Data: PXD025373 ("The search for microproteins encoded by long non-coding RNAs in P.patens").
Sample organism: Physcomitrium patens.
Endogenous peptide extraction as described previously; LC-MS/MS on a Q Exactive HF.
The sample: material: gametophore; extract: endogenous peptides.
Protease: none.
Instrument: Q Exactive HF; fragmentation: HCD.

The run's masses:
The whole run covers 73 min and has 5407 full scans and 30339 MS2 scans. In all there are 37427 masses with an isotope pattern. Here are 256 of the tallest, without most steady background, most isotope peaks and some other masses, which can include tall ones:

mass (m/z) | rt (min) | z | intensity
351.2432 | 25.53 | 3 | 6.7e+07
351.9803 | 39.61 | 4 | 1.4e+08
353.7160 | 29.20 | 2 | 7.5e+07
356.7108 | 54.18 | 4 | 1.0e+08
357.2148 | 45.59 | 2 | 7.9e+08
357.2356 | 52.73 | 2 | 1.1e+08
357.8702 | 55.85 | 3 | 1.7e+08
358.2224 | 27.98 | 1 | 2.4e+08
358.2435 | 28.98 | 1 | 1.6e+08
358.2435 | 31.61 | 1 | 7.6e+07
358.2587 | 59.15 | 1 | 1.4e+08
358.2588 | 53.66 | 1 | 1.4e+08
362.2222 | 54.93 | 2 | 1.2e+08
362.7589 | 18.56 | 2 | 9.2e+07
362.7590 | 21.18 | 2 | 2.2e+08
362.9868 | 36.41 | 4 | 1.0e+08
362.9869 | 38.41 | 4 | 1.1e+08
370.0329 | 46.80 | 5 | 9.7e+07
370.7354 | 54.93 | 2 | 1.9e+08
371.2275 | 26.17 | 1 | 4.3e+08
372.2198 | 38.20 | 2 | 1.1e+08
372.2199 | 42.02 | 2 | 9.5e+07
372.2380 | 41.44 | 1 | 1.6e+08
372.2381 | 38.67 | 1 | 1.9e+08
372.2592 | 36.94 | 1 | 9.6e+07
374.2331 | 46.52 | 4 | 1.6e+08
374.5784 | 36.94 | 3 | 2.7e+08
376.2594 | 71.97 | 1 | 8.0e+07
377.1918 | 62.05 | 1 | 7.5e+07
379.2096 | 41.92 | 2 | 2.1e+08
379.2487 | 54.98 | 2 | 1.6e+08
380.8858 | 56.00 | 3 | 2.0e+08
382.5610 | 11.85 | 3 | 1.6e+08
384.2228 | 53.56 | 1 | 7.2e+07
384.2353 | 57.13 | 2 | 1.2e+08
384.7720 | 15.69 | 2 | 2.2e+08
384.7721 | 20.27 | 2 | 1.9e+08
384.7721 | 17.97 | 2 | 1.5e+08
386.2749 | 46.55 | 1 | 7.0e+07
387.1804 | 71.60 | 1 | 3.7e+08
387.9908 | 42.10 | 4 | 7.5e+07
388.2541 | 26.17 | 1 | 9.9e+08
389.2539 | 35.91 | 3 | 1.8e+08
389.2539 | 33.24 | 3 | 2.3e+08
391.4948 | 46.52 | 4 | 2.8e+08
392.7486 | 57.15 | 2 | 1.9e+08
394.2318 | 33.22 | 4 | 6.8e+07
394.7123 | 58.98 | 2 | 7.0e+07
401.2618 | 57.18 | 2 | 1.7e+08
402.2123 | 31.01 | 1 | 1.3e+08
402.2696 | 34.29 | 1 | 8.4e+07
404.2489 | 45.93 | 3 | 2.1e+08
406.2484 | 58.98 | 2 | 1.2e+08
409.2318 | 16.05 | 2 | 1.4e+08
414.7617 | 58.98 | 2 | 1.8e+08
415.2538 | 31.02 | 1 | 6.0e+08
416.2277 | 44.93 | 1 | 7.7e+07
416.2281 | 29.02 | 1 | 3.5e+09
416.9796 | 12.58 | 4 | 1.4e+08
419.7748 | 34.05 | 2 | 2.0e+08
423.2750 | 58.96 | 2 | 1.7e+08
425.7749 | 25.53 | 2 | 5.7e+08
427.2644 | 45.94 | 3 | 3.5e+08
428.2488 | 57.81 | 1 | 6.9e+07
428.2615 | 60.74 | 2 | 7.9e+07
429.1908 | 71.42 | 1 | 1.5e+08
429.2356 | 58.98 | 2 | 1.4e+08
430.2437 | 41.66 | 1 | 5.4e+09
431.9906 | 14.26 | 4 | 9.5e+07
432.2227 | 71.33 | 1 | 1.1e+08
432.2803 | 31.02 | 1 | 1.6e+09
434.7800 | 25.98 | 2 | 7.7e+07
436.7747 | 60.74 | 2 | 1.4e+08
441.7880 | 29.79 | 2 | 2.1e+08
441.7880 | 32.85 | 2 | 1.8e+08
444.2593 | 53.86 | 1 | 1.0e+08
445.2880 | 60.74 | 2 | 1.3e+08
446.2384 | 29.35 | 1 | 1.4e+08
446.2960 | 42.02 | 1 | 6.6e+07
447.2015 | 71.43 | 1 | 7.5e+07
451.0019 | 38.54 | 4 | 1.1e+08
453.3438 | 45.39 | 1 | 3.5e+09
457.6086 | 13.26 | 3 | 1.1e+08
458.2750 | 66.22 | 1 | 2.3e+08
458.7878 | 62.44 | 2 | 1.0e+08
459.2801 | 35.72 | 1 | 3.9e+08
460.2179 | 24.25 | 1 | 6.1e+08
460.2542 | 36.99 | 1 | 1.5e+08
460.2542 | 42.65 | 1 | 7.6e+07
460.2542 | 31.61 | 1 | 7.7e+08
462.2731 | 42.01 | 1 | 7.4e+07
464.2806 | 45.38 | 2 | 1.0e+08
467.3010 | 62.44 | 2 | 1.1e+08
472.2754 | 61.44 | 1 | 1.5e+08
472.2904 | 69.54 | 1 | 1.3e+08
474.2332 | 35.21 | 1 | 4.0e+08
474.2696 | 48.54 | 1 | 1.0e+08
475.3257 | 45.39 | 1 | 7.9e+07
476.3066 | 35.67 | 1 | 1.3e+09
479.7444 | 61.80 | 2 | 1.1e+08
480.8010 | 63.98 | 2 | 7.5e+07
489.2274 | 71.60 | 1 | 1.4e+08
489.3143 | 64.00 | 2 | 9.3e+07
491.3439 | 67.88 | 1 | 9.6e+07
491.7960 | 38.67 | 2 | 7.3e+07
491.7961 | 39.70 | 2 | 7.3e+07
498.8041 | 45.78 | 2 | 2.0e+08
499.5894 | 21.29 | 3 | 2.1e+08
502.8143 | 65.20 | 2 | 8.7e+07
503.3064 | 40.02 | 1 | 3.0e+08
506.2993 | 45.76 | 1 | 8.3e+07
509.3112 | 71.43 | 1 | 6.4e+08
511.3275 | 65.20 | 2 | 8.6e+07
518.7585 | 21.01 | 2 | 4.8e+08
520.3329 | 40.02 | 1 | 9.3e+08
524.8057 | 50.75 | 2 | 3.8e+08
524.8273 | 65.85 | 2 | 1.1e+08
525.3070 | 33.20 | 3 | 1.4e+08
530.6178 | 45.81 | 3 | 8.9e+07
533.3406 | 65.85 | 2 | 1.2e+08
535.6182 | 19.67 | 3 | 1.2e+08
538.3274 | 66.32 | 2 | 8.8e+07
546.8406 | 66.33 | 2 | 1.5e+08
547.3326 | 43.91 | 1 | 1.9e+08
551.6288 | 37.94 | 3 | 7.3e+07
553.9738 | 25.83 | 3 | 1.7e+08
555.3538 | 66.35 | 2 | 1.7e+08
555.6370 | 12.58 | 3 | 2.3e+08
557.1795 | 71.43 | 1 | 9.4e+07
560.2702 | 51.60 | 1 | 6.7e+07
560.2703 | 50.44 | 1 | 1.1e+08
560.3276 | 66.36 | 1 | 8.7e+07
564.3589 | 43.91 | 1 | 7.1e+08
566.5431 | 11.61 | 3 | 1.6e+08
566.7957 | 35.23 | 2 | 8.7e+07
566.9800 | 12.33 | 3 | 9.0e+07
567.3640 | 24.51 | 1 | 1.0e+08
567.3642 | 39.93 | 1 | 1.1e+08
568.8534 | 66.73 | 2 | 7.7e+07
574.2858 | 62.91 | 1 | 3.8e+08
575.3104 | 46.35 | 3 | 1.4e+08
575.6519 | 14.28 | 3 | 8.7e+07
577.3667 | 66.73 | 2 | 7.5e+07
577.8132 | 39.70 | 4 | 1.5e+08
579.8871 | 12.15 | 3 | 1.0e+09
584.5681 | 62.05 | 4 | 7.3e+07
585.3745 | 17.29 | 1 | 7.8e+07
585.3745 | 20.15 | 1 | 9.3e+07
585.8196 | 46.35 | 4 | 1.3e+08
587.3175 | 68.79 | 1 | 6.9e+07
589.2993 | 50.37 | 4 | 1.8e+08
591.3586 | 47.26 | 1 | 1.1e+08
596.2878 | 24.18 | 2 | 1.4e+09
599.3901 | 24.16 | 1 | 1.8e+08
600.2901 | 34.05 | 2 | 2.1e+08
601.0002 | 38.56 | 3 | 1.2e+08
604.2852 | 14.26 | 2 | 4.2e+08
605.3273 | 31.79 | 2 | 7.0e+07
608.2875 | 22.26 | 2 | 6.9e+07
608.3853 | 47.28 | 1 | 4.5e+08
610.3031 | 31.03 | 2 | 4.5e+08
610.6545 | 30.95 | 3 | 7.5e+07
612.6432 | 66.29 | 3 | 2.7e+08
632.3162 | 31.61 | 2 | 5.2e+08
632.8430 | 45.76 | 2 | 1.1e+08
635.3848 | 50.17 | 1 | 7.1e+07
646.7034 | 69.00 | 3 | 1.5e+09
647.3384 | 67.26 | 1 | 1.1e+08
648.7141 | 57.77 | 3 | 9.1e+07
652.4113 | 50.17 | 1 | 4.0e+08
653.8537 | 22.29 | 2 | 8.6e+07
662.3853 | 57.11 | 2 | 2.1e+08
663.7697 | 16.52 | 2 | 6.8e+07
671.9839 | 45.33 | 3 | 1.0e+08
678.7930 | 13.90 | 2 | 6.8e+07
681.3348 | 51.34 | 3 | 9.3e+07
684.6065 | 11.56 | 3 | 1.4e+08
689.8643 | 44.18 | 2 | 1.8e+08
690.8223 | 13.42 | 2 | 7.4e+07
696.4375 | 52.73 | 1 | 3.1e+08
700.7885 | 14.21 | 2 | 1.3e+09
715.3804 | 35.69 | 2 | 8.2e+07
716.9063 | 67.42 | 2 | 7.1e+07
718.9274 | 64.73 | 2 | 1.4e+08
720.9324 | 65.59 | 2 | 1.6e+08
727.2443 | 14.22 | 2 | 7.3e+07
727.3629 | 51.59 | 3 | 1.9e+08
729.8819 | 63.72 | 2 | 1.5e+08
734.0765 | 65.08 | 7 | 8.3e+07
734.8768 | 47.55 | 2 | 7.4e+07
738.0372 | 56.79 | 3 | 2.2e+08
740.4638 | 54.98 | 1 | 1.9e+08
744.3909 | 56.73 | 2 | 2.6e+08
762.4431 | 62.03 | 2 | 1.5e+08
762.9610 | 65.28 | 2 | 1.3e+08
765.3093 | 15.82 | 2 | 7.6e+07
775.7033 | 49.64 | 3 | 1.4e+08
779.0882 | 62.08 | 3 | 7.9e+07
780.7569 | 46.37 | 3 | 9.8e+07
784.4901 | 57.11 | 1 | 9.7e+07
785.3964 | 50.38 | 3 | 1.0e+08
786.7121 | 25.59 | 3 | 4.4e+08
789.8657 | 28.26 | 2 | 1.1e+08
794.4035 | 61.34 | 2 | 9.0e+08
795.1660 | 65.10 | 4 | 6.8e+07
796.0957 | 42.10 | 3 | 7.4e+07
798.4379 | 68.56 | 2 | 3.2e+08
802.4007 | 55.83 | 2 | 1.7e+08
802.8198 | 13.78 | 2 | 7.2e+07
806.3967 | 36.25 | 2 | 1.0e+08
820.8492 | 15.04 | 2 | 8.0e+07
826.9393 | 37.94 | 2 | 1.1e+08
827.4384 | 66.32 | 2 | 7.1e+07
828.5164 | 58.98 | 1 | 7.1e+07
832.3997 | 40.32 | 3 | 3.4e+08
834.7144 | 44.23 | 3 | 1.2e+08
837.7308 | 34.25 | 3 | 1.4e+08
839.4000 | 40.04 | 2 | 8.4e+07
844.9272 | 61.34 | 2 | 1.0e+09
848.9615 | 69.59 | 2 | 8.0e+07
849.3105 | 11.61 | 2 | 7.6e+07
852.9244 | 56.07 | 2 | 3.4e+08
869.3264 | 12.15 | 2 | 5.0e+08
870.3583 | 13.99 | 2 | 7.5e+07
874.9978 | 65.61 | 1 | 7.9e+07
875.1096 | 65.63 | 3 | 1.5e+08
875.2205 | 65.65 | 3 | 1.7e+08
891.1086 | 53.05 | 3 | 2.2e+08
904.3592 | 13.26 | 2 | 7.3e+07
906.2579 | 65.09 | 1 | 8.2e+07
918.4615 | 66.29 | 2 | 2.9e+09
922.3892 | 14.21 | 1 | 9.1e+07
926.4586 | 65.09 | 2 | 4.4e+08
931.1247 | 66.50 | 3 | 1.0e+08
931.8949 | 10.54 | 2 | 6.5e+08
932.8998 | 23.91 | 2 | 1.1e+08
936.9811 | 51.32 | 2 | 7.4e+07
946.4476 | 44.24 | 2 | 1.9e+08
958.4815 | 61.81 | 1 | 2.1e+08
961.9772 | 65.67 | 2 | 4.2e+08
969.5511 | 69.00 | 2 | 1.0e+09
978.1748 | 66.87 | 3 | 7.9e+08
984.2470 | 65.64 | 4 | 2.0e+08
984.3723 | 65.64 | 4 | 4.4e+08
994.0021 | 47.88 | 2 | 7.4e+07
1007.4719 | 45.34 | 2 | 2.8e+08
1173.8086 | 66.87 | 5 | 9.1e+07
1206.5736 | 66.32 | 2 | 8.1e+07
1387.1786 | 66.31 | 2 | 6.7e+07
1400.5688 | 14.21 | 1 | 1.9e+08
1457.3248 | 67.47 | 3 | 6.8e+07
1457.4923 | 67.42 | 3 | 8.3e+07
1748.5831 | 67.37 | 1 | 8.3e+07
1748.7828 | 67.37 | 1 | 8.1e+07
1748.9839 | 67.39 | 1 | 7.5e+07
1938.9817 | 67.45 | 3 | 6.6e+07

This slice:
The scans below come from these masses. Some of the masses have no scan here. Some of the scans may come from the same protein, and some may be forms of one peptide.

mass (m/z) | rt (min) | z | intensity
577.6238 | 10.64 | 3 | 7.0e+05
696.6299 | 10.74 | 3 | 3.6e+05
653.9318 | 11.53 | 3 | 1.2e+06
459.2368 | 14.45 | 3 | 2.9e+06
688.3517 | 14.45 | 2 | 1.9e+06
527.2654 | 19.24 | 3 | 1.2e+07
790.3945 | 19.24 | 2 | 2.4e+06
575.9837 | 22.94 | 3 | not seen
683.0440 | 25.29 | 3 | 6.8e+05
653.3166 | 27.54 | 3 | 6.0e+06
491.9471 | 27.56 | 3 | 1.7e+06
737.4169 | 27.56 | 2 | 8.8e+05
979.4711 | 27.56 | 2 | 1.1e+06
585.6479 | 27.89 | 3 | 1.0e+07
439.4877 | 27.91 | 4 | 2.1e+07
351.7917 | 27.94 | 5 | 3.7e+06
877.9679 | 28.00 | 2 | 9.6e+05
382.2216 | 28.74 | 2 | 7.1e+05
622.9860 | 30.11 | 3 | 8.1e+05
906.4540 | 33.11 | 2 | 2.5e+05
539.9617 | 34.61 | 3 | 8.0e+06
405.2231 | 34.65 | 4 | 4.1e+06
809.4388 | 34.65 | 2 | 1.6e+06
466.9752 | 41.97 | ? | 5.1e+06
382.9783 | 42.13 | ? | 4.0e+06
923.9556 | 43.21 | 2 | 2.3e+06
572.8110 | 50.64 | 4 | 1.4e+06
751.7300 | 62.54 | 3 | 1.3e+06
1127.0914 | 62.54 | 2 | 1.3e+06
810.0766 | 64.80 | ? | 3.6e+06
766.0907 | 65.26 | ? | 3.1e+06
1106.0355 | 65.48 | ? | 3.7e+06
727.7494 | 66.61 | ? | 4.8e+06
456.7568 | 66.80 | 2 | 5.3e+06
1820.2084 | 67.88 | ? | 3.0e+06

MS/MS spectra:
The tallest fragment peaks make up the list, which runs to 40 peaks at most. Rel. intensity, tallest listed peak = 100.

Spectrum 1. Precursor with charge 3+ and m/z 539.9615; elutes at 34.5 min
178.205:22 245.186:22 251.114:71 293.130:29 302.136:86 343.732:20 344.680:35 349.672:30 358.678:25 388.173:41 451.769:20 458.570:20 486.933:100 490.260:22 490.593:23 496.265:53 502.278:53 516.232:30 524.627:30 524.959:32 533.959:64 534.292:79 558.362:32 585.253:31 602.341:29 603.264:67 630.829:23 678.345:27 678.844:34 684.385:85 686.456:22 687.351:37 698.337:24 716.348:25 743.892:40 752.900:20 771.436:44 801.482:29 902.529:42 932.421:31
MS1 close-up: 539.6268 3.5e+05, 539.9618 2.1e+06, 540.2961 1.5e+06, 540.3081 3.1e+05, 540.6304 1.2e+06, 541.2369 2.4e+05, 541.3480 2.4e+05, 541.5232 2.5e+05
Marked peaks:
302.136 b5++
684.385 y12++
534.292 parent-NH3+++
251.114 b2
603.264 b5
533.959 parent-H2O+++
502.278 y13+++
902.529 y8
388.173 b3
743.892 b13++
687.351 b12++
678.844 b12-H2O++ isotope
558.362 y5
585.253 b5-H2O
932.421 b8
349.672 b6-H2O++
516.232 b4
801.482 y7
293.130 b5-H2O++
678.345 b12-H2O++
358.678 b6++
716.348 b6
698.337 b6-H2O
245.186 y2
686.456 y6
451.769 y8++
343.732 y6++
Matches:
#1 [Acetyl]-AHHQSLTDKAKNLL	99%

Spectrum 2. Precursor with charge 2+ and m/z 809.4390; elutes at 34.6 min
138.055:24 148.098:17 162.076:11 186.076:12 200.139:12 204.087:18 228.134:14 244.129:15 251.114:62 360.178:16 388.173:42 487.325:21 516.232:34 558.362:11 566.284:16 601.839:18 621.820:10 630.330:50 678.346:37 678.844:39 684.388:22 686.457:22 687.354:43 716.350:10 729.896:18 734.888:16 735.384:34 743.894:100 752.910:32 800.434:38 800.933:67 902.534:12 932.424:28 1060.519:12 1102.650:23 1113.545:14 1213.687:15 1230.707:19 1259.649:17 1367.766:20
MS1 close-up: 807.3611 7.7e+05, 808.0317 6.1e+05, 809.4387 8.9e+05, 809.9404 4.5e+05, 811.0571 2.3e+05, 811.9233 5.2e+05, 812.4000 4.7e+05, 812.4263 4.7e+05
Same neutral mass as scan 1, in a different charge state and at about the same time. The peaks in common include that scan's b6, b8, b12++, b13++, y5, y6, y8 and y12++.
Marked peaks:
743.894 b13++
800.933 parent-NH3++
251.114 b2
630.330 b11++
687.354 b12++
388.173 b3
678.844 b12-NH3++
800.434 parent-H2O++
678.346 b12-H2O++
516.232 b4
735.384 b13-NH3++
752.910 y13++
932.424 b8
1102.650 y10
684.388 y12++
686.457 y6
487.325 y4
1367.766 y12
1230.707 y11
1259.649 b11
360.178 a3
566.284 b10++
734.888 b13-H2O++
1213.687 y11-NH3
244.129 int DK
1113.545 b10-H2O
228.134 int NL
200.139 int KA
1060.519 b9
902.534 y8
558.362 y5
716.350 b6
621.820 b11-NH3++
Matches:
#1 [Acetyl]-AHHQSLTDKAKNLL	99%

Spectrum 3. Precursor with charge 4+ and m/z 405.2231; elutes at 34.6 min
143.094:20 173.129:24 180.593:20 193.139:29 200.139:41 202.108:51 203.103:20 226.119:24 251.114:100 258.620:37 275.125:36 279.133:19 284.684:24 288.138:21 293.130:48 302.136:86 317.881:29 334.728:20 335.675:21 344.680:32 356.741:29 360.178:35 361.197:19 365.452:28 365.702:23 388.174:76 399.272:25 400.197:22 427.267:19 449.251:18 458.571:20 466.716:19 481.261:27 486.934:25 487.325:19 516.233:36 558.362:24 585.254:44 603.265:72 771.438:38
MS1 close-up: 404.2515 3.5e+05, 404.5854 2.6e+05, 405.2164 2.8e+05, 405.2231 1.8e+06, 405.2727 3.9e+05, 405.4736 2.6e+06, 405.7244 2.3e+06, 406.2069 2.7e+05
The same neutral mass as scan 2, in a different charge state and at about the same time. Shared peaks include scan 2's b2, b3, b4, y4 and y5.
Marked peaks:
251.114 b2
302.136 b5++
388.174 b3
603.265 b5
293.130 b5-H2O++
585.254 b5-H2O
200.139 int KA
258.620 b4++
516.233 b4
275.125 int HH
360.178 a3
558.362 y5
400.197 b7-H2O++
458.571 b12+++
487.325 y4
466.716 b8++
427.267 int AKNL
Matches:
#1 [Acetyl]-AHHQSLTDKAKNLL	99%

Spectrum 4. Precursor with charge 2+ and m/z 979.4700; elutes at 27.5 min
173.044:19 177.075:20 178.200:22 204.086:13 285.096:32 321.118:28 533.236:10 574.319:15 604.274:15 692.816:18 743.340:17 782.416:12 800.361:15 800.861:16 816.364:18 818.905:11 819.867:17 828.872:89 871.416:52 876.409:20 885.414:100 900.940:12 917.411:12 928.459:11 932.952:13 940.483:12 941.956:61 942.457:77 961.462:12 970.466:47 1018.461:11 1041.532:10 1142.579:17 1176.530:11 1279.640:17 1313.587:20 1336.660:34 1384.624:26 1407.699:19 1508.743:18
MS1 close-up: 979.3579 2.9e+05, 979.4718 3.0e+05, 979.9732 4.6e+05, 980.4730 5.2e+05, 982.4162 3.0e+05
Marked peaks:
885.414 b20++
828.872 b19++
942.457 b21++ isotope
941.956 b21++
970.466 parent-H2O++
1336.660 y15
1384.624 b15
876.409 b20-H2O++
1313.587 b14
1407.699 y16
692.816 b15++
816.364 b9
1508.743 y17
743.340 b16++
1142.579 y13
1279.640 y14
819.867 b19-H2O++
800.861 b18++ isotope
574.319 y7
604.274 b7-H2O
800.361 b18++
932.952 b21-H2O++
782.416 y9
917.411 b10
940.483 y11
1176.530 b13
1018.461 b11
818.905 y19++
1041.532 y12
533.236 b6-H2O
Matches:
#1 TGYGATAGHTTGTHATGGGLLG	99%

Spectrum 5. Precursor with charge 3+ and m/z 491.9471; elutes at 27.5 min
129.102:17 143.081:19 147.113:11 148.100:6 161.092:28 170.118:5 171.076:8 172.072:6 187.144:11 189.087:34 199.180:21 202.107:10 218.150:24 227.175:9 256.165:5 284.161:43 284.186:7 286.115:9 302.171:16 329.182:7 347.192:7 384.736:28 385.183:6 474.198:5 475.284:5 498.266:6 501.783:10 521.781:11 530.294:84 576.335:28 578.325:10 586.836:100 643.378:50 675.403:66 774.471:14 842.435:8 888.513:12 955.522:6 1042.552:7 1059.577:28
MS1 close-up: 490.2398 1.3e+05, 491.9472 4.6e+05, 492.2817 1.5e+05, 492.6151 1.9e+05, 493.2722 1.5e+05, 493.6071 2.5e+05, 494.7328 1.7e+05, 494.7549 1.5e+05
Marked peaks:
586.836 y11++
530.294 y10++
675.403 y6
643.378 y12++
284.161 b3-H2O
189.087 b2
576.335 y5
1059.577 y10
161.092 a2
218.150 y2
199.180 int IL-CO
129.102 y1-H2O
302.171 b3
774.471 y7
888.513 y8
147.113 y1
521.781 y10-NH3++
501.783 y9++
578.325 y11-NH3++
227.175 int IL
286.115 int GNN
171.076 b2-H2O
1042.552 y10-NH3
347.192 y3
329.182 y3-H2O
172.072 int GN
385.183 int GNNV
475.284 y4
Matches:
#1 STILGNNVVTKEAK	99%

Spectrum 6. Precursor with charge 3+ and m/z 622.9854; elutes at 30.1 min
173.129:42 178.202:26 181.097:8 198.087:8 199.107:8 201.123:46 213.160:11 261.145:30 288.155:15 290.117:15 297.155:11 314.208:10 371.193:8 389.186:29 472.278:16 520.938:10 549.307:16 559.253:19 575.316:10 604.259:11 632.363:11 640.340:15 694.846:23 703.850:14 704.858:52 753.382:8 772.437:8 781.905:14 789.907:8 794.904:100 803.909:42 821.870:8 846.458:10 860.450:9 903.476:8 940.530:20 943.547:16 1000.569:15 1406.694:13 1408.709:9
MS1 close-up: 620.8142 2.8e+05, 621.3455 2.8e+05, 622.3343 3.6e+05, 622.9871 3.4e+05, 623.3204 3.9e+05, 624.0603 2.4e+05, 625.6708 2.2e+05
Marked peaks:
794.904 b14-H2O++
704.858 b12++
201.123 b2
173.129 a2
803.909 b14++
261.145 y2
640.340 b11++
703.850 y12-H2O++
1406.694 y12-H2O
213.160 int VL
314.208 b3
860.450 b15++
1408.709 b12
181.097 int PT-H2O
753.382 b13++
371.193 int LEQ
199.107 int PT
Matches:
#1 TVLEQQKIHSDEPTIE	99%

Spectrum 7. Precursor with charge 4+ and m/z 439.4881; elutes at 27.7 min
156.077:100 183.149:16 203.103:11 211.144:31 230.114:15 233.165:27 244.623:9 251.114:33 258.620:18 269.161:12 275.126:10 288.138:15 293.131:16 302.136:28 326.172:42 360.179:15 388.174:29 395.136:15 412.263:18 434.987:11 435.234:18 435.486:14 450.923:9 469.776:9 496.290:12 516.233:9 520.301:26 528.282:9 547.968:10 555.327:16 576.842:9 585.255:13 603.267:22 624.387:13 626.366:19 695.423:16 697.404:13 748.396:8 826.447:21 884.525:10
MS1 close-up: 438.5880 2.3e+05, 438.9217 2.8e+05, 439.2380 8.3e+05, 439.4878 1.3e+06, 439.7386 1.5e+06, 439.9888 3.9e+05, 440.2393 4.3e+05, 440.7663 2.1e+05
Relative to scan 2, the neutral mass is about 137.06 Da heavier. The peaks in common include that scan's b2, b3 and b4. Moved by the same mass: scan 2's y4 to 624.387 (y5 here), y5 to 695.423 (y6 here).
Marked peaks:
156.077 y1
251.114 b2
388.174 b3
302.136 b5++
520.301 y9++
603.267 b5
258.620 b4++
435.234 parent-NH3++++
412.263 y7++
293.131 b5-H2O++
695.423 y6
360.179 a3
435.486 parent-NH3++++ isotope
585.255 b5-H2O
624.387 y5
269.161 y2
496.290 y4
434.987 parent-H2O++++
275.126 int HH
547.968 y14+++
576.842 y10++
516.233 b4
469.776 y8++
Matches:
#1 [Acetyl]-AHHQSLTDKAKNLLH	99%

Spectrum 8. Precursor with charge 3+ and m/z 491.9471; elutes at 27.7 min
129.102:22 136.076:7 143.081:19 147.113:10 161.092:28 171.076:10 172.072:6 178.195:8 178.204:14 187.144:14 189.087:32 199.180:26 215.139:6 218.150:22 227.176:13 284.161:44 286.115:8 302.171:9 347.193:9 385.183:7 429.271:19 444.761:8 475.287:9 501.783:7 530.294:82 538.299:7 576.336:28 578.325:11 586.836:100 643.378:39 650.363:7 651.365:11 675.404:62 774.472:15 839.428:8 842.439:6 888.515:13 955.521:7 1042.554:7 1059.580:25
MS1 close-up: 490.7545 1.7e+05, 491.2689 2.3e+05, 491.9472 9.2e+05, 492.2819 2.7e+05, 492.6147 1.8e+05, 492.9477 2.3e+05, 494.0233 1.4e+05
Same precursor as scan 5 and at about the same time. Shared peaks include that scan's y6, y7, y8, y9++, y10, y10++, y11++ and y12++.
Marked peaks:
586.836 y11++
530.294 y10++
675.404 y6
284.161 b3-H2O
643.378 y12++
189.087 b2
161.092 a2
576.336 y5
199.180 int IL-CO
1059.580 y10
218.150 y2
129.102 y1-H2O
774.472 y7
187.144 int TI-CO
227.176 int IL
888.515 y8
578.325 y11-NH3++
147.113 y1
171.076 b2-H2O
347.193 y3
475.287 y4
302.171 b3
286.115 int GNN
444.761 y8++
385.183 int GNNV
1042.554 y10-NH3
501.783 y9++
215.139 int TI
172.072 int GN
Matches:
#1 STILGNNVVTKEAK	99%

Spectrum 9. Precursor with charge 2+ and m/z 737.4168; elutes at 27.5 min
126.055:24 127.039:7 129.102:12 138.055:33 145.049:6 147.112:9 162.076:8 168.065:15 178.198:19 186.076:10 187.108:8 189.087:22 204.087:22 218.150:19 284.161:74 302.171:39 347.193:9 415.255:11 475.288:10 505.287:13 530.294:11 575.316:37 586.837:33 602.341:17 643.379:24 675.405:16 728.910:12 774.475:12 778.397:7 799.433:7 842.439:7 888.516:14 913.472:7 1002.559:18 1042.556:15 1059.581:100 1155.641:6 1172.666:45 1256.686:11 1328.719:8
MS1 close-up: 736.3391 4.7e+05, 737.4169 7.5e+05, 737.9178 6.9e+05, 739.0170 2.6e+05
Same neutral mass as scan 5, in a different charge state and at about the same time. Shared peaks include that scan's y4, y6, y7, y8, y10, y10++, y11++ and y12++.
Marked peaks:
1059.581 y10
284.161 b3-H2O
1172.666 y11
302.171 b3
586.837 y11++
643.379 y12++
189.087 b2
218.150 y2
1002.559 y9
675.405 y6
1042.556 y10-NH3
888.516 y8
728.910 parent-NH3++
129.102 y1-H2O
774.475 y7
1256.686 b12
415.255 b4
530.294 y10++
475.288 y4
347.193 y3
147.112 y1
799.433 b8
1155.641 y11-NH3
Matches:
#1 STILGNNVVTKEAK	99%

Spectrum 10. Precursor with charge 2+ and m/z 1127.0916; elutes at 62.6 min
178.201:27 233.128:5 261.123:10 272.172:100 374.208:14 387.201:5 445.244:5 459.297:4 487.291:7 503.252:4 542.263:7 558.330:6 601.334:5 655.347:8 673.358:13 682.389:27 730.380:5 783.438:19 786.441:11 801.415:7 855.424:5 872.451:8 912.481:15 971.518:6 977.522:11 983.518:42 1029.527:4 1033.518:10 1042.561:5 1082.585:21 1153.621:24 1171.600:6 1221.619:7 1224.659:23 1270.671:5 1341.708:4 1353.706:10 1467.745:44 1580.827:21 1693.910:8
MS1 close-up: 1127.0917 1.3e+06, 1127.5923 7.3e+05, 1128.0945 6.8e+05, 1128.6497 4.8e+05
Marked peaks:
272.172 y2
1467.745 y14
983.518 y9
682.389 y6
1153.621 y11
1224.659 y12
1580.827 y15
1082.585 y10
783.438 y7
912.481 y8
374.208 int PYL
673.358 b6
977.522 y18++
786.441 b7
1353.706 y13
261.123 int PY
1693.910 y16
655.347 b6-H2O
542.263 b5-H2O
487.291 int PYLI
1171.600 b11
233.128 int PY-CO
601.334 int PYLIN
445.244 int APYL
387.201 y3
1270.671 b12
730.380 int PYLINE
1341.708 b13
1029.527 b9
Matches:
#1 EVAPYLINEAAVAETPVVDPR	99%

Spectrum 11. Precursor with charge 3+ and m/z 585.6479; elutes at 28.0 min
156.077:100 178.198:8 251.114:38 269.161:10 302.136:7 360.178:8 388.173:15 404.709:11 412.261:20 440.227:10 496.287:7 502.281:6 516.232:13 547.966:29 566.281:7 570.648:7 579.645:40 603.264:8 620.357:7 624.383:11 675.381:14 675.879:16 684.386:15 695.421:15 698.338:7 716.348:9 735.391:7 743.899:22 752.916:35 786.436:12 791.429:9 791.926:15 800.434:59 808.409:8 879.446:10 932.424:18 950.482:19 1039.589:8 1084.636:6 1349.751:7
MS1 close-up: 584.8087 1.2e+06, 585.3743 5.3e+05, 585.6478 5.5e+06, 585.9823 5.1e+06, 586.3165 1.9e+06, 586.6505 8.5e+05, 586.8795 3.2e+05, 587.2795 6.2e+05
Same neutral mass as scan 7, in a different charge state and at about the same time. The peaks in common include that scan's b5++, y1, y2, y4, y5, y6, y7++ and y14+++.
Marked peaks:
156.077 y1
800.434 b14++
579.645 parent-H2O+++
251.114 b2
752.916 y13++
547.966 y14+++
743.899 b13++
412.261 y7++
932.424 b8
675.879 y12-NH3++
388.173 b3
791.926 b14-NH3++
695.421 y6
684.386 y12++
675.381 y12-H2O++
516.232 b4
624.383 y5
269.161 y2
791.429 b14-H2O++
716.348 b6
603.264 b5
1039.589 y9
360.178 a3
1349.751 y12-H2O
620.357 y11++
302.136 b5++
566.281 b10++
496.287 y4
698.338 b6-H2O
502.281 y13+++
Matches:
#1 [Acetyl]-AHHQSLTDKAKNLLH	99%

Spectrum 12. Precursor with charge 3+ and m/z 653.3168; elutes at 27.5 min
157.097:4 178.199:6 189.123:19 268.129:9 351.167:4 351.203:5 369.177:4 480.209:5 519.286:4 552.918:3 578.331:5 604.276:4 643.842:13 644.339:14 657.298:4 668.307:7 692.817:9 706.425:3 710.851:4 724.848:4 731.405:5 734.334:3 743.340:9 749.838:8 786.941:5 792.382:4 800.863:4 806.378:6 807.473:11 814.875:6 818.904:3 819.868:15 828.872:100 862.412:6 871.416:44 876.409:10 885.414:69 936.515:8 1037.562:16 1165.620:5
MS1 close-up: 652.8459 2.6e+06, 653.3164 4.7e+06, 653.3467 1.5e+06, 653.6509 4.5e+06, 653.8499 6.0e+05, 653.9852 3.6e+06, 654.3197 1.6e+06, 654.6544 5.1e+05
The same neutral mass as scan 4, in a different charge state and at about the same time. The peaks in common include that scan's b15++, b16++, b19++, b20++ and y19++.
Marked peaks:
828.872 b19++
885.414 b20++
189.123 y2
819.868 b19-H2O++
876.409 b20-H2O++
692.817 b15++
743.340 b16++
604.276 b7-H2O
657.298 b14++
734.334 b16-H2O++
818.904 y19++
Matches:
#1 TGYGATAGHTTGTHATGGGLLG	90%

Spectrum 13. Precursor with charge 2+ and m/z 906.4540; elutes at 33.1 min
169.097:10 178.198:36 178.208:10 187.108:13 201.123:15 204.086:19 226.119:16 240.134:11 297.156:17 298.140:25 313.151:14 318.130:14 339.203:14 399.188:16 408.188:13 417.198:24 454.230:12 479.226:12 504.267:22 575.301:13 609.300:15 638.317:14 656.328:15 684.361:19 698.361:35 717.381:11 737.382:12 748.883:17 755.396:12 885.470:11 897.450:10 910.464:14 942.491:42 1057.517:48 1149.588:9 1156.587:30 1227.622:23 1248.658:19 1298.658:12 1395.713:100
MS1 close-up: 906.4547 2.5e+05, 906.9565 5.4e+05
Marked peaks:
1395.713 y14
1057.517 y10
942.491 y9
698.361 y14++
1156.587 y11
298.140 b3-H2O
417.198 b4
1227.622 y12
504.267 y4
748.883 y15++
399.188 b4-H2O
226.119 int GPA
656.328 b7
339.203 int PAAV
318.130 int SET
638.317 b7-H2O
187.108 b2
737.382 b8-H2O
755.396 b8
454.230 int PAAVD
1298.658 y13
885.470 y8
240.134 int PAA
717.381 y6
897.450 parent-H2O++
169.097 b2-H2O
Matches:
#1 VSETPAAVDGPANVKEVE	99%

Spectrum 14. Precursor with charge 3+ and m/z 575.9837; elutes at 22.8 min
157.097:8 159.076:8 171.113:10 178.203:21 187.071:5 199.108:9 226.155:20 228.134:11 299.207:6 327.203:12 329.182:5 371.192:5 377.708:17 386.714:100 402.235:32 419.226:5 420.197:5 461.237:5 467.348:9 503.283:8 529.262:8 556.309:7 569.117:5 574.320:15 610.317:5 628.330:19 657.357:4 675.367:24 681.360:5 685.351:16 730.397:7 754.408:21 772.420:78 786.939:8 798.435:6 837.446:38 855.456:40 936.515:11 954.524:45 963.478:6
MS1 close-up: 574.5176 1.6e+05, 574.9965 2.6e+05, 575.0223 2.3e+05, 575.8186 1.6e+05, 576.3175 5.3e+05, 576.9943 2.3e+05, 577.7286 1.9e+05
Marked peaks:
386.714 y8++
772.420 y8
954.524 b10
855.456 b9
837.446 b9-H2O
402.235 y4
675.367 y7
754.408 y8-H2O
226.155 int KP
377.708 y8-H2O++
574.320 y6
327.203 b4
228.134 b3
936.515 b10-H2O
171.113 int VA
199.108 int PT
503.283 y5
159.076 y2-H2O
157.097 b2
556.309 y6-H2O
299.207 a4
329.182 y7-H2O++
419.226 b9-H2O++
371.192 int PTAT
657.357 y7-H2O
Matches:
#1 GVAVKPDTSVPTATPKGT	99%

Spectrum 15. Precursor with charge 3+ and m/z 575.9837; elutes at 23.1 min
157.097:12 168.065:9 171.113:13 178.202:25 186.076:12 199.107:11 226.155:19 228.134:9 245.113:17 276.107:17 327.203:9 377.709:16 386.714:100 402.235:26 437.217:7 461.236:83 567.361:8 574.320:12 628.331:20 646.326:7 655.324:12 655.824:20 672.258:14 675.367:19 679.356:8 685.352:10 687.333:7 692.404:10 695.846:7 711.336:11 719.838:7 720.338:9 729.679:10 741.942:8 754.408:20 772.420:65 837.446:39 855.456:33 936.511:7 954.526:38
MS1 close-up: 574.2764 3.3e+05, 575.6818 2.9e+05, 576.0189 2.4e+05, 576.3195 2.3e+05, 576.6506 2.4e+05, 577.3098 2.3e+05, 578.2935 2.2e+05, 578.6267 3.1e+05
Same precursor as scan 14 and at about the same time. Shared peaks include scan 14's b4, b9, b10, y4, y6, y7, y8 and y8++.
Marked peaks:
386.714 y8++
772.420 y8
837.446 b9-H2O
954.526 b10
855.456 b9
402.235 y4
754.408 y8-H2O
226.155 int KP
675.367 y7
377.709 y8-H2O++
171.113 int VA
574.320 y6
157.097 b2
199.107 int PT
327.203 b4
228.134 b3
936.511 b10-H2O
Matches:
#1 GVAVKPDTSVPTATPKGT	90%

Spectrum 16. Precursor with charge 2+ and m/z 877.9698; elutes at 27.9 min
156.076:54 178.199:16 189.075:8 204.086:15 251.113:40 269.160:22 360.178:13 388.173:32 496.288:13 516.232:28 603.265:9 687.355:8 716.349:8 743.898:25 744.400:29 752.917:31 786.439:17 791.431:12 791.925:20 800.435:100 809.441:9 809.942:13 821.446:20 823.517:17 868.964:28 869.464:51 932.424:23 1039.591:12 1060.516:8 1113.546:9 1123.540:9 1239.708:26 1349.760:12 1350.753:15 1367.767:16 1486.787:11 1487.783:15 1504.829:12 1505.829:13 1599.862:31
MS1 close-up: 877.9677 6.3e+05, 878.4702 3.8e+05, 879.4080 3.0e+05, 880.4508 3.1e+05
Same neutral mass as scan 7, at another charge and at about the same time. Recurring here: that scan's b2, b3, b4, b5, y1, y2 and y4.
Marked peaks:
800.435 b14++
156.076 y1
869.464 parent-NH3++
251.113 b2
388.173 b3
752.917 y13++
1599.862 b14
744.400 y13-NH3++
516.232 b4
868.964 parent-H2O++
1239.708 y11
743.898 b13++
932.424 b8
269.160 y2
791.925 b14-NH3++
821.446 y14++
823.517 y7
1367.767 y12
1487.783 b13 isotope
1350.753 y12-H2O isotope
360.178 a3
1505.829 y13 isotope
496.288 y4
1039.591 y9
791.431 b14-H2O++
1349.760 y12-H2O
1504.829 y13
1486.787 b13
1113.546 b10-H2O
603.265 b5
1060.516 b9
687.355 b12++
716.349 b6
Matches:
#1 [Acetyl]-AHHQSLTDKAKNLLH	99%

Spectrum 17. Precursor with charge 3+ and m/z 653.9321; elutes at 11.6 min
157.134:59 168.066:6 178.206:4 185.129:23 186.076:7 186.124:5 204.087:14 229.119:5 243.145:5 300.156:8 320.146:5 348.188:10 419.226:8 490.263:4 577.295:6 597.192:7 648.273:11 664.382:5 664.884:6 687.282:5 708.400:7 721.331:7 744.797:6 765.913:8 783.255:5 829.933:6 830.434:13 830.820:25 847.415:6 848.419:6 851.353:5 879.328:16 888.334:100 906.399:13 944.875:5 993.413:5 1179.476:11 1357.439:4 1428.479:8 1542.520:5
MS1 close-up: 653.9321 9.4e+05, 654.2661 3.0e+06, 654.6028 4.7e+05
Marked peaks:
888.334 y19++
157.134 a2
830.820 y18++
185.129 b2
879.328 y19-H2O++
1179.476 y13
348.188 y4
419.226 y5
300.156 b3
577.295 y7
744.797 y16++
186.124 int GK
687.282 y15++
993.413 y11
243.145 int GGK
229.119 int LD
944.875 y20++
490.263 y6
Matches:
#1 ALDGDDGHGEGEDDSAAGGKS	99%

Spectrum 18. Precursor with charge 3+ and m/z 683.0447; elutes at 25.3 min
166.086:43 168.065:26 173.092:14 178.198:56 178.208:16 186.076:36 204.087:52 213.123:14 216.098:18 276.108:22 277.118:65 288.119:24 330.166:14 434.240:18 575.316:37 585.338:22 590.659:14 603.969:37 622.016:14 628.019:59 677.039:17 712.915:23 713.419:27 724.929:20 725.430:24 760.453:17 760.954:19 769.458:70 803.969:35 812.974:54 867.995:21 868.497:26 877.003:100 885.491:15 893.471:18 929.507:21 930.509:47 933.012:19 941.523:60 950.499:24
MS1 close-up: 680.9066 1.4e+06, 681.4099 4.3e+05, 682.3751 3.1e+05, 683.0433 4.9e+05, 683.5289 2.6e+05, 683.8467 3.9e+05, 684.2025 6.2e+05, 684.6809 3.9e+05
Marked peaks:
877.003 b18++
769.458 b16++
277.118 y2-H2O
941.523 b19++
812.974 b17++
166.086 y1
803.969 b17-H2O++
713.419 b15++ isotope
868.497 b18-NH3++
712.915 b15++
867.995 b18-H2O++
760.954 b16-H2O++ isotope
933.012 b19-NH3++
216.098 int SQ
760.453 b16-H2O++
677.039 parent-H2O+++
Matches:
#1 LPKKTGKGGKDIGGSISQEF	90%

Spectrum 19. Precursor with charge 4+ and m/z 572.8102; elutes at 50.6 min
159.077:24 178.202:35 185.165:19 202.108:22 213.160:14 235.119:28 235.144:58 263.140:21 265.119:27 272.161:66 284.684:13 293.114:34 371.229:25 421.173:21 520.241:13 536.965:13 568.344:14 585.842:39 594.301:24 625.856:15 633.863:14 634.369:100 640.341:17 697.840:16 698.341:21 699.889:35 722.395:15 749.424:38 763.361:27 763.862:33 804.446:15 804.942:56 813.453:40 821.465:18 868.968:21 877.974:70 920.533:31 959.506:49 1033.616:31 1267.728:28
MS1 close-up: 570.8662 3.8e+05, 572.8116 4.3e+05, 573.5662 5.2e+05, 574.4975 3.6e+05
Marked peaks:
634.369 y11++
877.974 y15++
272.161 b3
235.144 int VY-CO
804.942 y14-NH3++
959.506 y16++
813.453 y14++
585.842 y10++
749.424 y13++
699.889 y12++
293.114 int YE
1033.616 y9
920.533 y8
1267.728 y11
235.119 int PH
265.119 int YE-CO
371.229 b4
594.301 y5
159.077 b2
263.140 int VY
868.968 y15-H2O++
421.173 int YEQ
185.165 int IV-CO
821.465 y7
625.856 y11-NH3++
722.395 y6
213.160 int IV
520.241 int VYEQ
Matches:
#1 TGIVYEQVMPHLVVKPHQVN	99%

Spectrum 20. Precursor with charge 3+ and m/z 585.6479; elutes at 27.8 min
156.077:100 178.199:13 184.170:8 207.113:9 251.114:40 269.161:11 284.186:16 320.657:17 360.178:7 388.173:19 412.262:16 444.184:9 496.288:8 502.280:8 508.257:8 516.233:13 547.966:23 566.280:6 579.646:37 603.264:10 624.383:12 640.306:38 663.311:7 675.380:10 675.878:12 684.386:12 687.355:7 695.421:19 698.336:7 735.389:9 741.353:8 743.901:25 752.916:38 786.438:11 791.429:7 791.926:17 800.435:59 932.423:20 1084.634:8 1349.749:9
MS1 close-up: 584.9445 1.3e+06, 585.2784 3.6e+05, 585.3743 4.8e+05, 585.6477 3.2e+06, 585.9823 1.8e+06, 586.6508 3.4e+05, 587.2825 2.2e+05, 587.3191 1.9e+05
The same precursor as scan 11 and at about the same time. The peaks in common include that scan's y4, y5, y6, y7++, y12++, y13++, y13+++ and y14+++.
Marked peaks:
156.077 y1
800.435 b14++
251.114 b2
752.916 y13++
579.646 parent-H2O+++
547.966 y14+++
932.423 b8
695.421 y6
388.173 b3
791.926 b14-NH3++
412.262 y7++
516.233 b4
684.386 y12++
675.878 y12-NH3++
624.383 y5
269.161 y2
603.264 b5
675.380 y12-H2O++
1349.749 y12-H2O
496.288 y4
502.280 y13+++
360.178 a3
791.429 b14-H2O++
687.355 b12++
698.336 b6-H2O
566.280 b10++
Matches:
#1 [Acetyl]-AHHQSLTDKAKNLLH	99%

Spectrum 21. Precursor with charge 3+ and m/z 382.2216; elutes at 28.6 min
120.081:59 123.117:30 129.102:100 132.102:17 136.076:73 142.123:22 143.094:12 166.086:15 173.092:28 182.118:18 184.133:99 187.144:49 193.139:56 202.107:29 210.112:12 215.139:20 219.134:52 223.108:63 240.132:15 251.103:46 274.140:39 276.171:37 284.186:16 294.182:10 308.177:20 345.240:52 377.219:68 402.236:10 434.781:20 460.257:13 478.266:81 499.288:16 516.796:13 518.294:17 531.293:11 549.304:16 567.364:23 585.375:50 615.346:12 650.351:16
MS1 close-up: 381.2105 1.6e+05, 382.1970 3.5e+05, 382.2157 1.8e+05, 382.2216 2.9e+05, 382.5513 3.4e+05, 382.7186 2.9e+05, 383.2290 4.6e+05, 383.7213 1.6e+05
Marked peaks: no assignments
Matches: no confident match

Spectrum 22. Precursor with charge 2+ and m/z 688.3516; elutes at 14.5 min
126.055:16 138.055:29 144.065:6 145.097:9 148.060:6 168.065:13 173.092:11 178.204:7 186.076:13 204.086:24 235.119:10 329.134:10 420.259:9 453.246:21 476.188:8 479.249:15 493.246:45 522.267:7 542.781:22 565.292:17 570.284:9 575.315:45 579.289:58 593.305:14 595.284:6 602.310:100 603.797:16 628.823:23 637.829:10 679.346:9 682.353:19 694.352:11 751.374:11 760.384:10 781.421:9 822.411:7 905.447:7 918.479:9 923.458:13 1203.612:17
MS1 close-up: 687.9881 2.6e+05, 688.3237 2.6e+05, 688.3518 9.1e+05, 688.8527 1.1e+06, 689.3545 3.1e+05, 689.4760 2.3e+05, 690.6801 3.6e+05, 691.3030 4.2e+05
Marked peaks:
602.310 y12++
579.289 b12++
628.823 b13++
453.246 y4
682.353 y7
1203.612 y12
593.305 y12-H2O++
923.458 b10
751.374 b8
694.352 b7
173.092 b2
235.119 int PH
637.829 y13++
145.097 a2
679.346 parent-H2O++
781.421 y8
918.479 y9
570.284 b12-H2O++
905.447 b10-H2O
822.411 b9
522.267 int PTSHV
595.284 b6
Matches:
#1 TAPTSHVGATPHVT	99%

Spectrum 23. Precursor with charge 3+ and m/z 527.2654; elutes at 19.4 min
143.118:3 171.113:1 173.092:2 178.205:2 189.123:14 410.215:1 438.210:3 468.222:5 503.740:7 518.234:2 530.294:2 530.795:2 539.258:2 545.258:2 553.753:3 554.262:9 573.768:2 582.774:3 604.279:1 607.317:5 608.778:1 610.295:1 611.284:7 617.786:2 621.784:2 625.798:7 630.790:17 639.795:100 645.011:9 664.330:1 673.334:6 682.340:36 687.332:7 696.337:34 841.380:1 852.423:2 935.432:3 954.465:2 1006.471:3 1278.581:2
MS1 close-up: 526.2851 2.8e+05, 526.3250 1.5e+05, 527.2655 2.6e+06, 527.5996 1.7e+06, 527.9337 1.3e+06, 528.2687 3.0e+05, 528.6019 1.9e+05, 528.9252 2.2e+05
Against scan 4, the neutral mass is about 378.15 Da lighter. Shifted by that mass, divided by the ion's charge: that scan's b9 to 438.210 (b5 here), b10 to 539.258 (b6 here), b14 to 935.432 (b10 here), b15 to 1006.471 (b11 here), b15++ to 503.740 (b11++ here).
Marked peaks:
639.795 b15++
696.337 b16++
630.790 b15-H2O++
189.123 y2
554.262 b12++
611.284 b14++
503.740 b11++
687.332 b16-H2O++
468.222 b10++
1006.471 b11
582.774 b13++
438.210 b5
935.432 b10
545.258 b12-H2O++
1278.581 b15
173.092 b2
573.768 b13-H2O++
539.258 b6
171.113 y2-H2O
410.215 a5
Matches:
#1 ATAGHTTGTHATGGGLLG	99%

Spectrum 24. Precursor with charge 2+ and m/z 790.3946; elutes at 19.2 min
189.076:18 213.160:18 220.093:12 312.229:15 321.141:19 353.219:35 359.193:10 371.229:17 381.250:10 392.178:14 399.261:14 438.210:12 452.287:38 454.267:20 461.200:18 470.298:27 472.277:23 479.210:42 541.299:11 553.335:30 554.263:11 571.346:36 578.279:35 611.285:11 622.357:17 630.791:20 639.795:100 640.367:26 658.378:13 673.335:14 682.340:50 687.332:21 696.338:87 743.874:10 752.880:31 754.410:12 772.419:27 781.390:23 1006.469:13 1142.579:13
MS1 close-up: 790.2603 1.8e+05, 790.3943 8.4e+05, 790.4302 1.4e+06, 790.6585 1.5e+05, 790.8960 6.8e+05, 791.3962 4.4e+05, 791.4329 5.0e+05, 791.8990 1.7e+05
Same neutral mass as scan 23, at another charge and at about the same time. Shared peaks include that scan's b5, b11, b12++, b14++, b15++ and b16++.
Marked peaks:
639.795 b15++
696.338 b16++
752.880 b17++
781.390 parent-H2O++
687.332 b16-H2O++
630.791 b15-H2O++
1006.469 b11
1142.579 y13
438.210 b5
611.285 b14++
554.263 b12++
743.874 b17-H2O++
Matches:
#1 ATAGHTTGTHATGGGLLG	90%

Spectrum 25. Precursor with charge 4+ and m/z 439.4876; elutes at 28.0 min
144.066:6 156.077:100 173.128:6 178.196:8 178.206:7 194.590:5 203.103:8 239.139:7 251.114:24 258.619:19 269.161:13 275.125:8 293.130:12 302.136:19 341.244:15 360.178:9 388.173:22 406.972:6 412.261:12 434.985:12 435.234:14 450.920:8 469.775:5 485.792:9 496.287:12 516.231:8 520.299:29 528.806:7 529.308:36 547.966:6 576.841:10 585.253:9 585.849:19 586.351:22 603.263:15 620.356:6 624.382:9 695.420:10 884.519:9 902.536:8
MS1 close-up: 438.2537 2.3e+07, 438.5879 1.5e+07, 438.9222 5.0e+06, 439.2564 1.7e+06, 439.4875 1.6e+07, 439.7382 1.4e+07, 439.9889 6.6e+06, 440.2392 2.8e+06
Same neutral mass as scan 11, at another charge and at about the same time. The peaks in common include scan 11's y1, y2, y4, y5, y6, y7++, y11++ and y14+++.
Marked peaks:
156.077 y1
520.299 y9++
251.114 b2
388.173 b3
302.136 b5++
258.619 b4++
603.263 b5
435.234 parent-NH3++++
269.161 y2
412.261 y7++
293.130 b5-H2O++
434.985 parent-H2O++++
496.287 y4
576.841 y10++
695.420 y6
585.253 b5-H2O
360.178 a3
624.382 y5
516.231 b4
275.125 int HH
620.356 y11++
547.966 y14+++
194.590 b3++
469.775 y8++
Matches:
#1 [Acetyl]-AHHQSLTDKAKNLLH	99%

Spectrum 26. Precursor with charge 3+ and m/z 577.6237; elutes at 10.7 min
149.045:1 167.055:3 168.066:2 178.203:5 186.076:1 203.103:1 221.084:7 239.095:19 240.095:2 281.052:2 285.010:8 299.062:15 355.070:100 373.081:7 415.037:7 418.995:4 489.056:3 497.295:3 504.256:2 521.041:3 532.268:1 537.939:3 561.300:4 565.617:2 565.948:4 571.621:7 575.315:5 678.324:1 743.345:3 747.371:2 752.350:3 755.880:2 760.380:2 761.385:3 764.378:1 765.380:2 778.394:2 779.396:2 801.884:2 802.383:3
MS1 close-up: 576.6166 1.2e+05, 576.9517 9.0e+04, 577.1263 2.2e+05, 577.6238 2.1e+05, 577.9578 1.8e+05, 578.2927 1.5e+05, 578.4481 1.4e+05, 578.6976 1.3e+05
Marked peaks:
571.621 parent-H2O+++
752.350 y15++
802.383 y16++ isotope
743.345 y15-H2O++
755.880 b15++
747.371 b15-NH3++
801.884 y16++
203.103 y2-H2O
Matches:
#1 KVENAIAGHGTHGTHTT	60%

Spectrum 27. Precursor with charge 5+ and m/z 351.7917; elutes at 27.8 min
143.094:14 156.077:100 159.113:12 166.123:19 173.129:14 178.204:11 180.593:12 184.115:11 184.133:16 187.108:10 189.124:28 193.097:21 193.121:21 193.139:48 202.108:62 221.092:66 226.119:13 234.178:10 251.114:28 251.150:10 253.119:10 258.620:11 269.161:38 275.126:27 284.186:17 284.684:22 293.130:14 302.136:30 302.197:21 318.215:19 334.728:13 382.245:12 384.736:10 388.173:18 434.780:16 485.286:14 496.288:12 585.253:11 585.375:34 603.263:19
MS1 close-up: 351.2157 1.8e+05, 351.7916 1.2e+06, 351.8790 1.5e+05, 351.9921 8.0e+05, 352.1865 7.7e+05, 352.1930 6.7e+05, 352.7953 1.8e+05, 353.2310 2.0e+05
Same neutral mass as scan 11, in a different charge state and at about the same time. Shared peaks include that scan's b2, b3, b5, b5++, y1, y2 and y4.
Marked peaks:
156.077 y1
269.161 y2
302.136 b5++
251.114 b2
603.263 b5
388.173 b3
293.130 b5-H2O++
496.288 y4
382.245 y3
585.253 b5-H2O
258.620 b4++
251.150 y2-H2O
Matches:
#1 [Acetyl]-AHHQSLTDKAKNLLH	99%

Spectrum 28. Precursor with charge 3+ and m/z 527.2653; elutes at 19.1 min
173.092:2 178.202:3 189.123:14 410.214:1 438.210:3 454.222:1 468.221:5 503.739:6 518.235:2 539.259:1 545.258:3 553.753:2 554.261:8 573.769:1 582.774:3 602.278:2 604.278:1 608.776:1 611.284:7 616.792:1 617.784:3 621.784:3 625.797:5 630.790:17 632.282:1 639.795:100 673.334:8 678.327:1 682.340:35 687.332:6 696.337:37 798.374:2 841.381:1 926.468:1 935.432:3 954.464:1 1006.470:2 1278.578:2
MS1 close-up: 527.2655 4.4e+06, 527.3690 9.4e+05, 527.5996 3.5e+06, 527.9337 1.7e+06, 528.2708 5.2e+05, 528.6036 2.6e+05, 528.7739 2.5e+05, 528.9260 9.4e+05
The same precursor as scan 23 and at about the same time. Shared peaks include scan 23's b11++, b12++, b13++, b14++, b15, b15++, b16++ and y2.
Marked peaks:
639.795 b15++
696.337 b16++
630.790 b15-H2O++
189.123 y2
554.261 b12++
611.284 b14++
503.739 b11++
687.332 b16-H2O++
468.221 b10++
582.774 b13++
438.210 b5
545.258 b12-H2O++
935.432 b10
1006.470 b11
1278.578 b15
798.374 b9
173.092 b2
602.278 b14-H2O++
573.769 b13-H2O++
410.214 a5
539.259 b6
Matches:
#1 ATAGHTTGTHATGGGLLG	99%

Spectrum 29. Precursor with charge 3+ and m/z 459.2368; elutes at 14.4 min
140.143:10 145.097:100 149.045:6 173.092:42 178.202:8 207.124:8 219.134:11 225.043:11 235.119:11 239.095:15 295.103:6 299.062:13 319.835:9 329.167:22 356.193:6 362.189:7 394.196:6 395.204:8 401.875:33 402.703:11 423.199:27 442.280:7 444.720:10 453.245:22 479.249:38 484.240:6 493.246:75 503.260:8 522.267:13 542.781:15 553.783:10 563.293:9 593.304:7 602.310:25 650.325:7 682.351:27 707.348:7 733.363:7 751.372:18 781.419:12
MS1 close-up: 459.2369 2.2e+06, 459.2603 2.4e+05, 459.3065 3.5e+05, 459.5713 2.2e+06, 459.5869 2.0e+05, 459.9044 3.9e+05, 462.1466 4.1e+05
The same neutral mass as scan 22, at another charge and at about the same time. Shared peaks include that scan's b2, b8, y4, y7, y8 and y12++.
Marked peaks:
145.097 a2
173.092 b2
401.875 y12+++
423.199 int PTSH
682.351 y7
602.310 y12++
453.245 y4
751.372 b8
522.267 int PTSHV
781.419 y8
235.119 int PH
402.703 b9-H2O++
219.134 y2
553.783 y11++
503.260 y10++
207.124 int PH-CO
593.304 y12-H2O++
733.363 b8-H2O
356.193 y3
Matches:
#1 TAPTSHVGATPHVT	99%

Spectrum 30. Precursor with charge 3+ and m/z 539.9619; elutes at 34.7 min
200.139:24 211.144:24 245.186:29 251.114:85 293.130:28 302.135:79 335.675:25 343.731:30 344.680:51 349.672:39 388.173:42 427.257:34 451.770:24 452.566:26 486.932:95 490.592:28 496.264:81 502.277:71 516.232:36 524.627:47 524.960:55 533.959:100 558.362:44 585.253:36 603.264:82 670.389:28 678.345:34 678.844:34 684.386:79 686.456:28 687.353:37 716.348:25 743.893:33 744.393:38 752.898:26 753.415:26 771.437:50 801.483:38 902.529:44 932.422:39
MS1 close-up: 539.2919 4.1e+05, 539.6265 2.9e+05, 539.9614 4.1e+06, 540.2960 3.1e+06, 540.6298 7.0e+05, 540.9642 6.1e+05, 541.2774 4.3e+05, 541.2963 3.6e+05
Same neutral mass as scan 2, in a different charge state and at about the same time. Shared peaks include that scan's b6, b8, b12++, b13++, y5, y6, y8 and y12++.
Marked peaks:
533.959 parent-H2O+++
251.114 b2
603.264 b5
302.135 b5++
684.386 y12++
502.277 y13+++
902.529 y8
558.362 y5
388.173 b3
349.672 b6-H2O++
932.422 b8
744.393 b13++ isotope
801.483 y7
687.353 b12++
585.253 b5-H2O
516.232 b4
678.844 b12-H2O++ isotope
678.345 b12-H2O++
743.893 b13++
343.731 y6++
245.186 y2
686.456 y6
293.130 b5-H2O++
716.348 b6
200.139 int KA
451.770 y8++
Matches:
#1 [Acetyl]-AHHQSLTDKAKNLL	99%

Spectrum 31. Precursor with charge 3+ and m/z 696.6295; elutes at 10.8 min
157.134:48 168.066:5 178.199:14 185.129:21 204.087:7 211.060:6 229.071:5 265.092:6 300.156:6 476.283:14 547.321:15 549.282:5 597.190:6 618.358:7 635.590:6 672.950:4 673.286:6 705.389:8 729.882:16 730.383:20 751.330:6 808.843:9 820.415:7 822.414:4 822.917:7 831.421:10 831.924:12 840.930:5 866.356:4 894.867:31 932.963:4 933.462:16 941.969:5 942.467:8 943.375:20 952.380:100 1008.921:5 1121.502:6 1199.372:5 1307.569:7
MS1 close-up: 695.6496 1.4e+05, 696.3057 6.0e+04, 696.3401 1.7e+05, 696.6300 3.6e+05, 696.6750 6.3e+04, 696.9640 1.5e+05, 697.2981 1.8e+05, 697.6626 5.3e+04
Compared with scan 17, this peptide measures about 128.09 Da heavier. Recurring here: that scan's b2 and b3. Shifted by that mass: scan 17's y4 to 476.283 (y5 here), y5 to 547.321 (y6 here), y6 to 618.358 (y7 here), y7 to 705.389 (y8 here), y11 to 1121.502 (y12 here).
Marked peaks:
952.380 y20++
157.134 a2
894.867 y19++
185.129 b2
943.375 y20-H2O++
547.321 y6
476.283 y5
808.843 y17++
705.389 y8
618.358 y7
820.415 y9
1307.569 y14
300.156 b3
751.330 y16++
673.286 y21+++ isotope
1121.502 y12
1008.921 y21++
672.950 y21+++
866.356 y18++
Matches:
#1 ALDGDDGHGEGEDDSAAGGKSK	99%

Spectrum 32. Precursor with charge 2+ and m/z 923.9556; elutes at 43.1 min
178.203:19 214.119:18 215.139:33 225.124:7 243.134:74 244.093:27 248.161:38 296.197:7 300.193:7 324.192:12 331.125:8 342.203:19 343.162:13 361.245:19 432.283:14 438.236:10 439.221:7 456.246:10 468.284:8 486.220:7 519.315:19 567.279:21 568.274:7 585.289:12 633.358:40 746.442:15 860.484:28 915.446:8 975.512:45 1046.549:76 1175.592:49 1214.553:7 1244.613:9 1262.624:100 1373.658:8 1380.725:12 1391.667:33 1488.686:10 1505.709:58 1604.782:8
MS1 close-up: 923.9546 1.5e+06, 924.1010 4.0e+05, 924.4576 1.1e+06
Marked peaks:
1262.624 y12
1046.549 y10
243.134 b2
1505.709 y14
1175.592 y11
975.512 y9
633.358 y6
248.161 y2
1391.667 y13
215.139 a2
860.484 y8
244.093 int NE
567.279 b5-H2O
519.315 y5
342.203 b3
361.245 y3
214.119 int VN
746.442 y7
432.283 y4
343.162 int VNE
585.289 b5
324.192 b3-H2O
456.246 b4
1488.686 y14-NH3
438.236 b4-H2O
1244.613 y12-H2O
915.446 parent-NH3++
1604.782 y15
1373.658 y13-H2O
331.125 int NES
1214.553 b11
225.124 b2-H2O
439.221 b4-NH3
Matches:
#1 ELVNESEADNINSAITK	99%

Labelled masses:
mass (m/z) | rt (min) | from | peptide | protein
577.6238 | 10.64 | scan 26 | KVENAIAGHGTHGTHTT (uncertain) | Dehydrin (A9T1S1), if the peptide is right
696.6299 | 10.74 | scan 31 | ALDGDDGHGEGEDDSAAGGKSK | NAC-A/B domain-containing protein (A0A2K1IUR6)
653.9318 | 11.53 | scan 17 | ALDGDDGHGEGEDDSAAGGKS | NAC-A/B domain-containing protein (A0A2K1IUR6)
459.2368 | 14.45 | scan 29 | TAPTSHVGATPHVT | Dehydrin (A9T1S1)
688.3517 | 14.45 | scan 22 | TAPTSHVGATPHVT | Dehydrin (A9T1S1)
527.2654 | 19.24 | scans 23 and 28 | ATAGHTTGTHATGGGLLG | Dehydrin (A9T1S1)
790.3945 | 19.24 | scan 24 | ATAGHTTGTHATGGGLLG | Dehydrin (A9T1S1)
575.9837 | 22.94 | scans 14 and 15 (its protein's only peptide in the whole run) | GVAVKPDTSVPTATPKGT | GIY-YIG domain-containing protein (A9SSQ0) (rests on one peptide)
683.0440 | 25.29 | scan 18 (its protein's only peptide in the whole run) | LPKKTGKGGKDIGGSISQEF | Histone H2A (A9S826) (rests on one peptide)
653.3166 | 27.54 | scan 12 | TGYGATAGHTTGTHATGGGLLG | Dehydrin (A9T1S1)
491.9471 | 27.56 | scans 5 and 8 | STILGNNVVTKEAK | Uncharacterized protein (A0A2K1IR14)
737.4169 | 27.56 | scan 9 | STILGNNVVTKEAK | Uncharacterized protein (A0A2K1IR14)
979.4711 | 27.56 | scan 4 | TGYGATAGHTTGTHATGGGLLG | Dehydrin (A9T1S1)
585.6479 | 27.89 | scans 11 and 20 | [Acetyl]-AHHQSLTDKAKNLLH | Dehydrin (A9T1S1)
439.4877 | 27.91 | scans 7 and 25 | [Acetyl]-AHHQSLTDKAKNLLH | Dehydrin (A9T1S1)
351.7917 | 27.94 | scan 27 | [Acetyl]-AHHQSLTDKAKNLLH | Dehydrin (A9T1S1)
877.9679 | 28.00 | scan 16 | [Acetyl]-AHHQSLTDKAKNLLH | Dehydrin (A9T1S1)
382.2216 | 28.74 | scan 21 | not assigned | -
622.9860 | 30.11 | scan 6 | TVLEQQKIHSDEPTIE | NAC-A/B domain-containing protein (A0A2K1IUR6)
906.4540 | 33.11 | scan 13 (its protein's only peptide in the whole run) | VSETPAAVDGPANVKEVE | CRAL-TRIO domain-containing protein (A0A2K1KAX3) (rests on one peptide)
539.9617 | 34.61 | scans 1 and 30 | [Acetyl]-AHHQSLTDKAKNLL | Dehydrin (A9T1S1)
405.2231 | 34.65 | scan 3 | [Acetyl]-AHHQSLTDKAKNLL | Dehydrin (A9T1S1)
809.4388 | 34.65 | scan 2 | [Acetyl]-AHHQSLTDKAKNLL | Dehydrin (A9T1S1)
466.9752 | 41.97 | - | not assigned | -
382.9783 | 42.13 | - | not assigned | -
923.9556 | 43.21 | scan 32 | ELVNESEADNINSAITK | Uncharacterized protein (A0A2K1IR14)
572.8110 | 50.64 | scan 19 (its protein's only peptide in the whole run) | TGIVYEQVMPHLVVKPHQVN | VOC domain-containing protein (A9T8B7) (rests on one peptide)
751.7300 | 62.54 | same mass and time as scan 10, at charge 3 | EVAPYLINEAAVAETPVVDPR | Uncharacterized protein (A0A2K1IR14)
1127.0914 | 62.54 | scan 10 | EVAPYLINEAAVAETPVVDPR | Uncharacterized protein (A0A2K1IR14)
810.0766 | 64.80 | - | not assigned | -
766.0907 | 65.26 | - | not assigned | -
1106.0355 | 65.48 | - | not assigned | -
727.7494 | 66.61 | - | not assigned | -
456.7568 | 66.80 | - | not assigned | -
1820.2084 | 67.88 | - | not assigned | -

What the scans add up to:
- Scans 1, 2, 3, 4, 7, 11, 12, 16, 20, 22, 23, 24, 25, 27, 28, 29 and 30: 5 peptides of Dehydrin (LOC112273317, A9T1S1). These scans cover residues 2-16, 51-72 and 112-125 of its 143 residues. Scan 26 may belong here too.
- Scans 5, 8, 9, 10 and 32: 3 peptides of Uncharacterized protein (LOC112274038, A0A2K1IR14). These scans cover residues 484-535 of its 1721 residues.
- Scans 6, 17 and 31: 3 peptides of NAC-A/B domain-containing protein (LOC112273615, A0A2K1IUR6). These scans cover residues 11-26 and 44-65 of its 210 residues.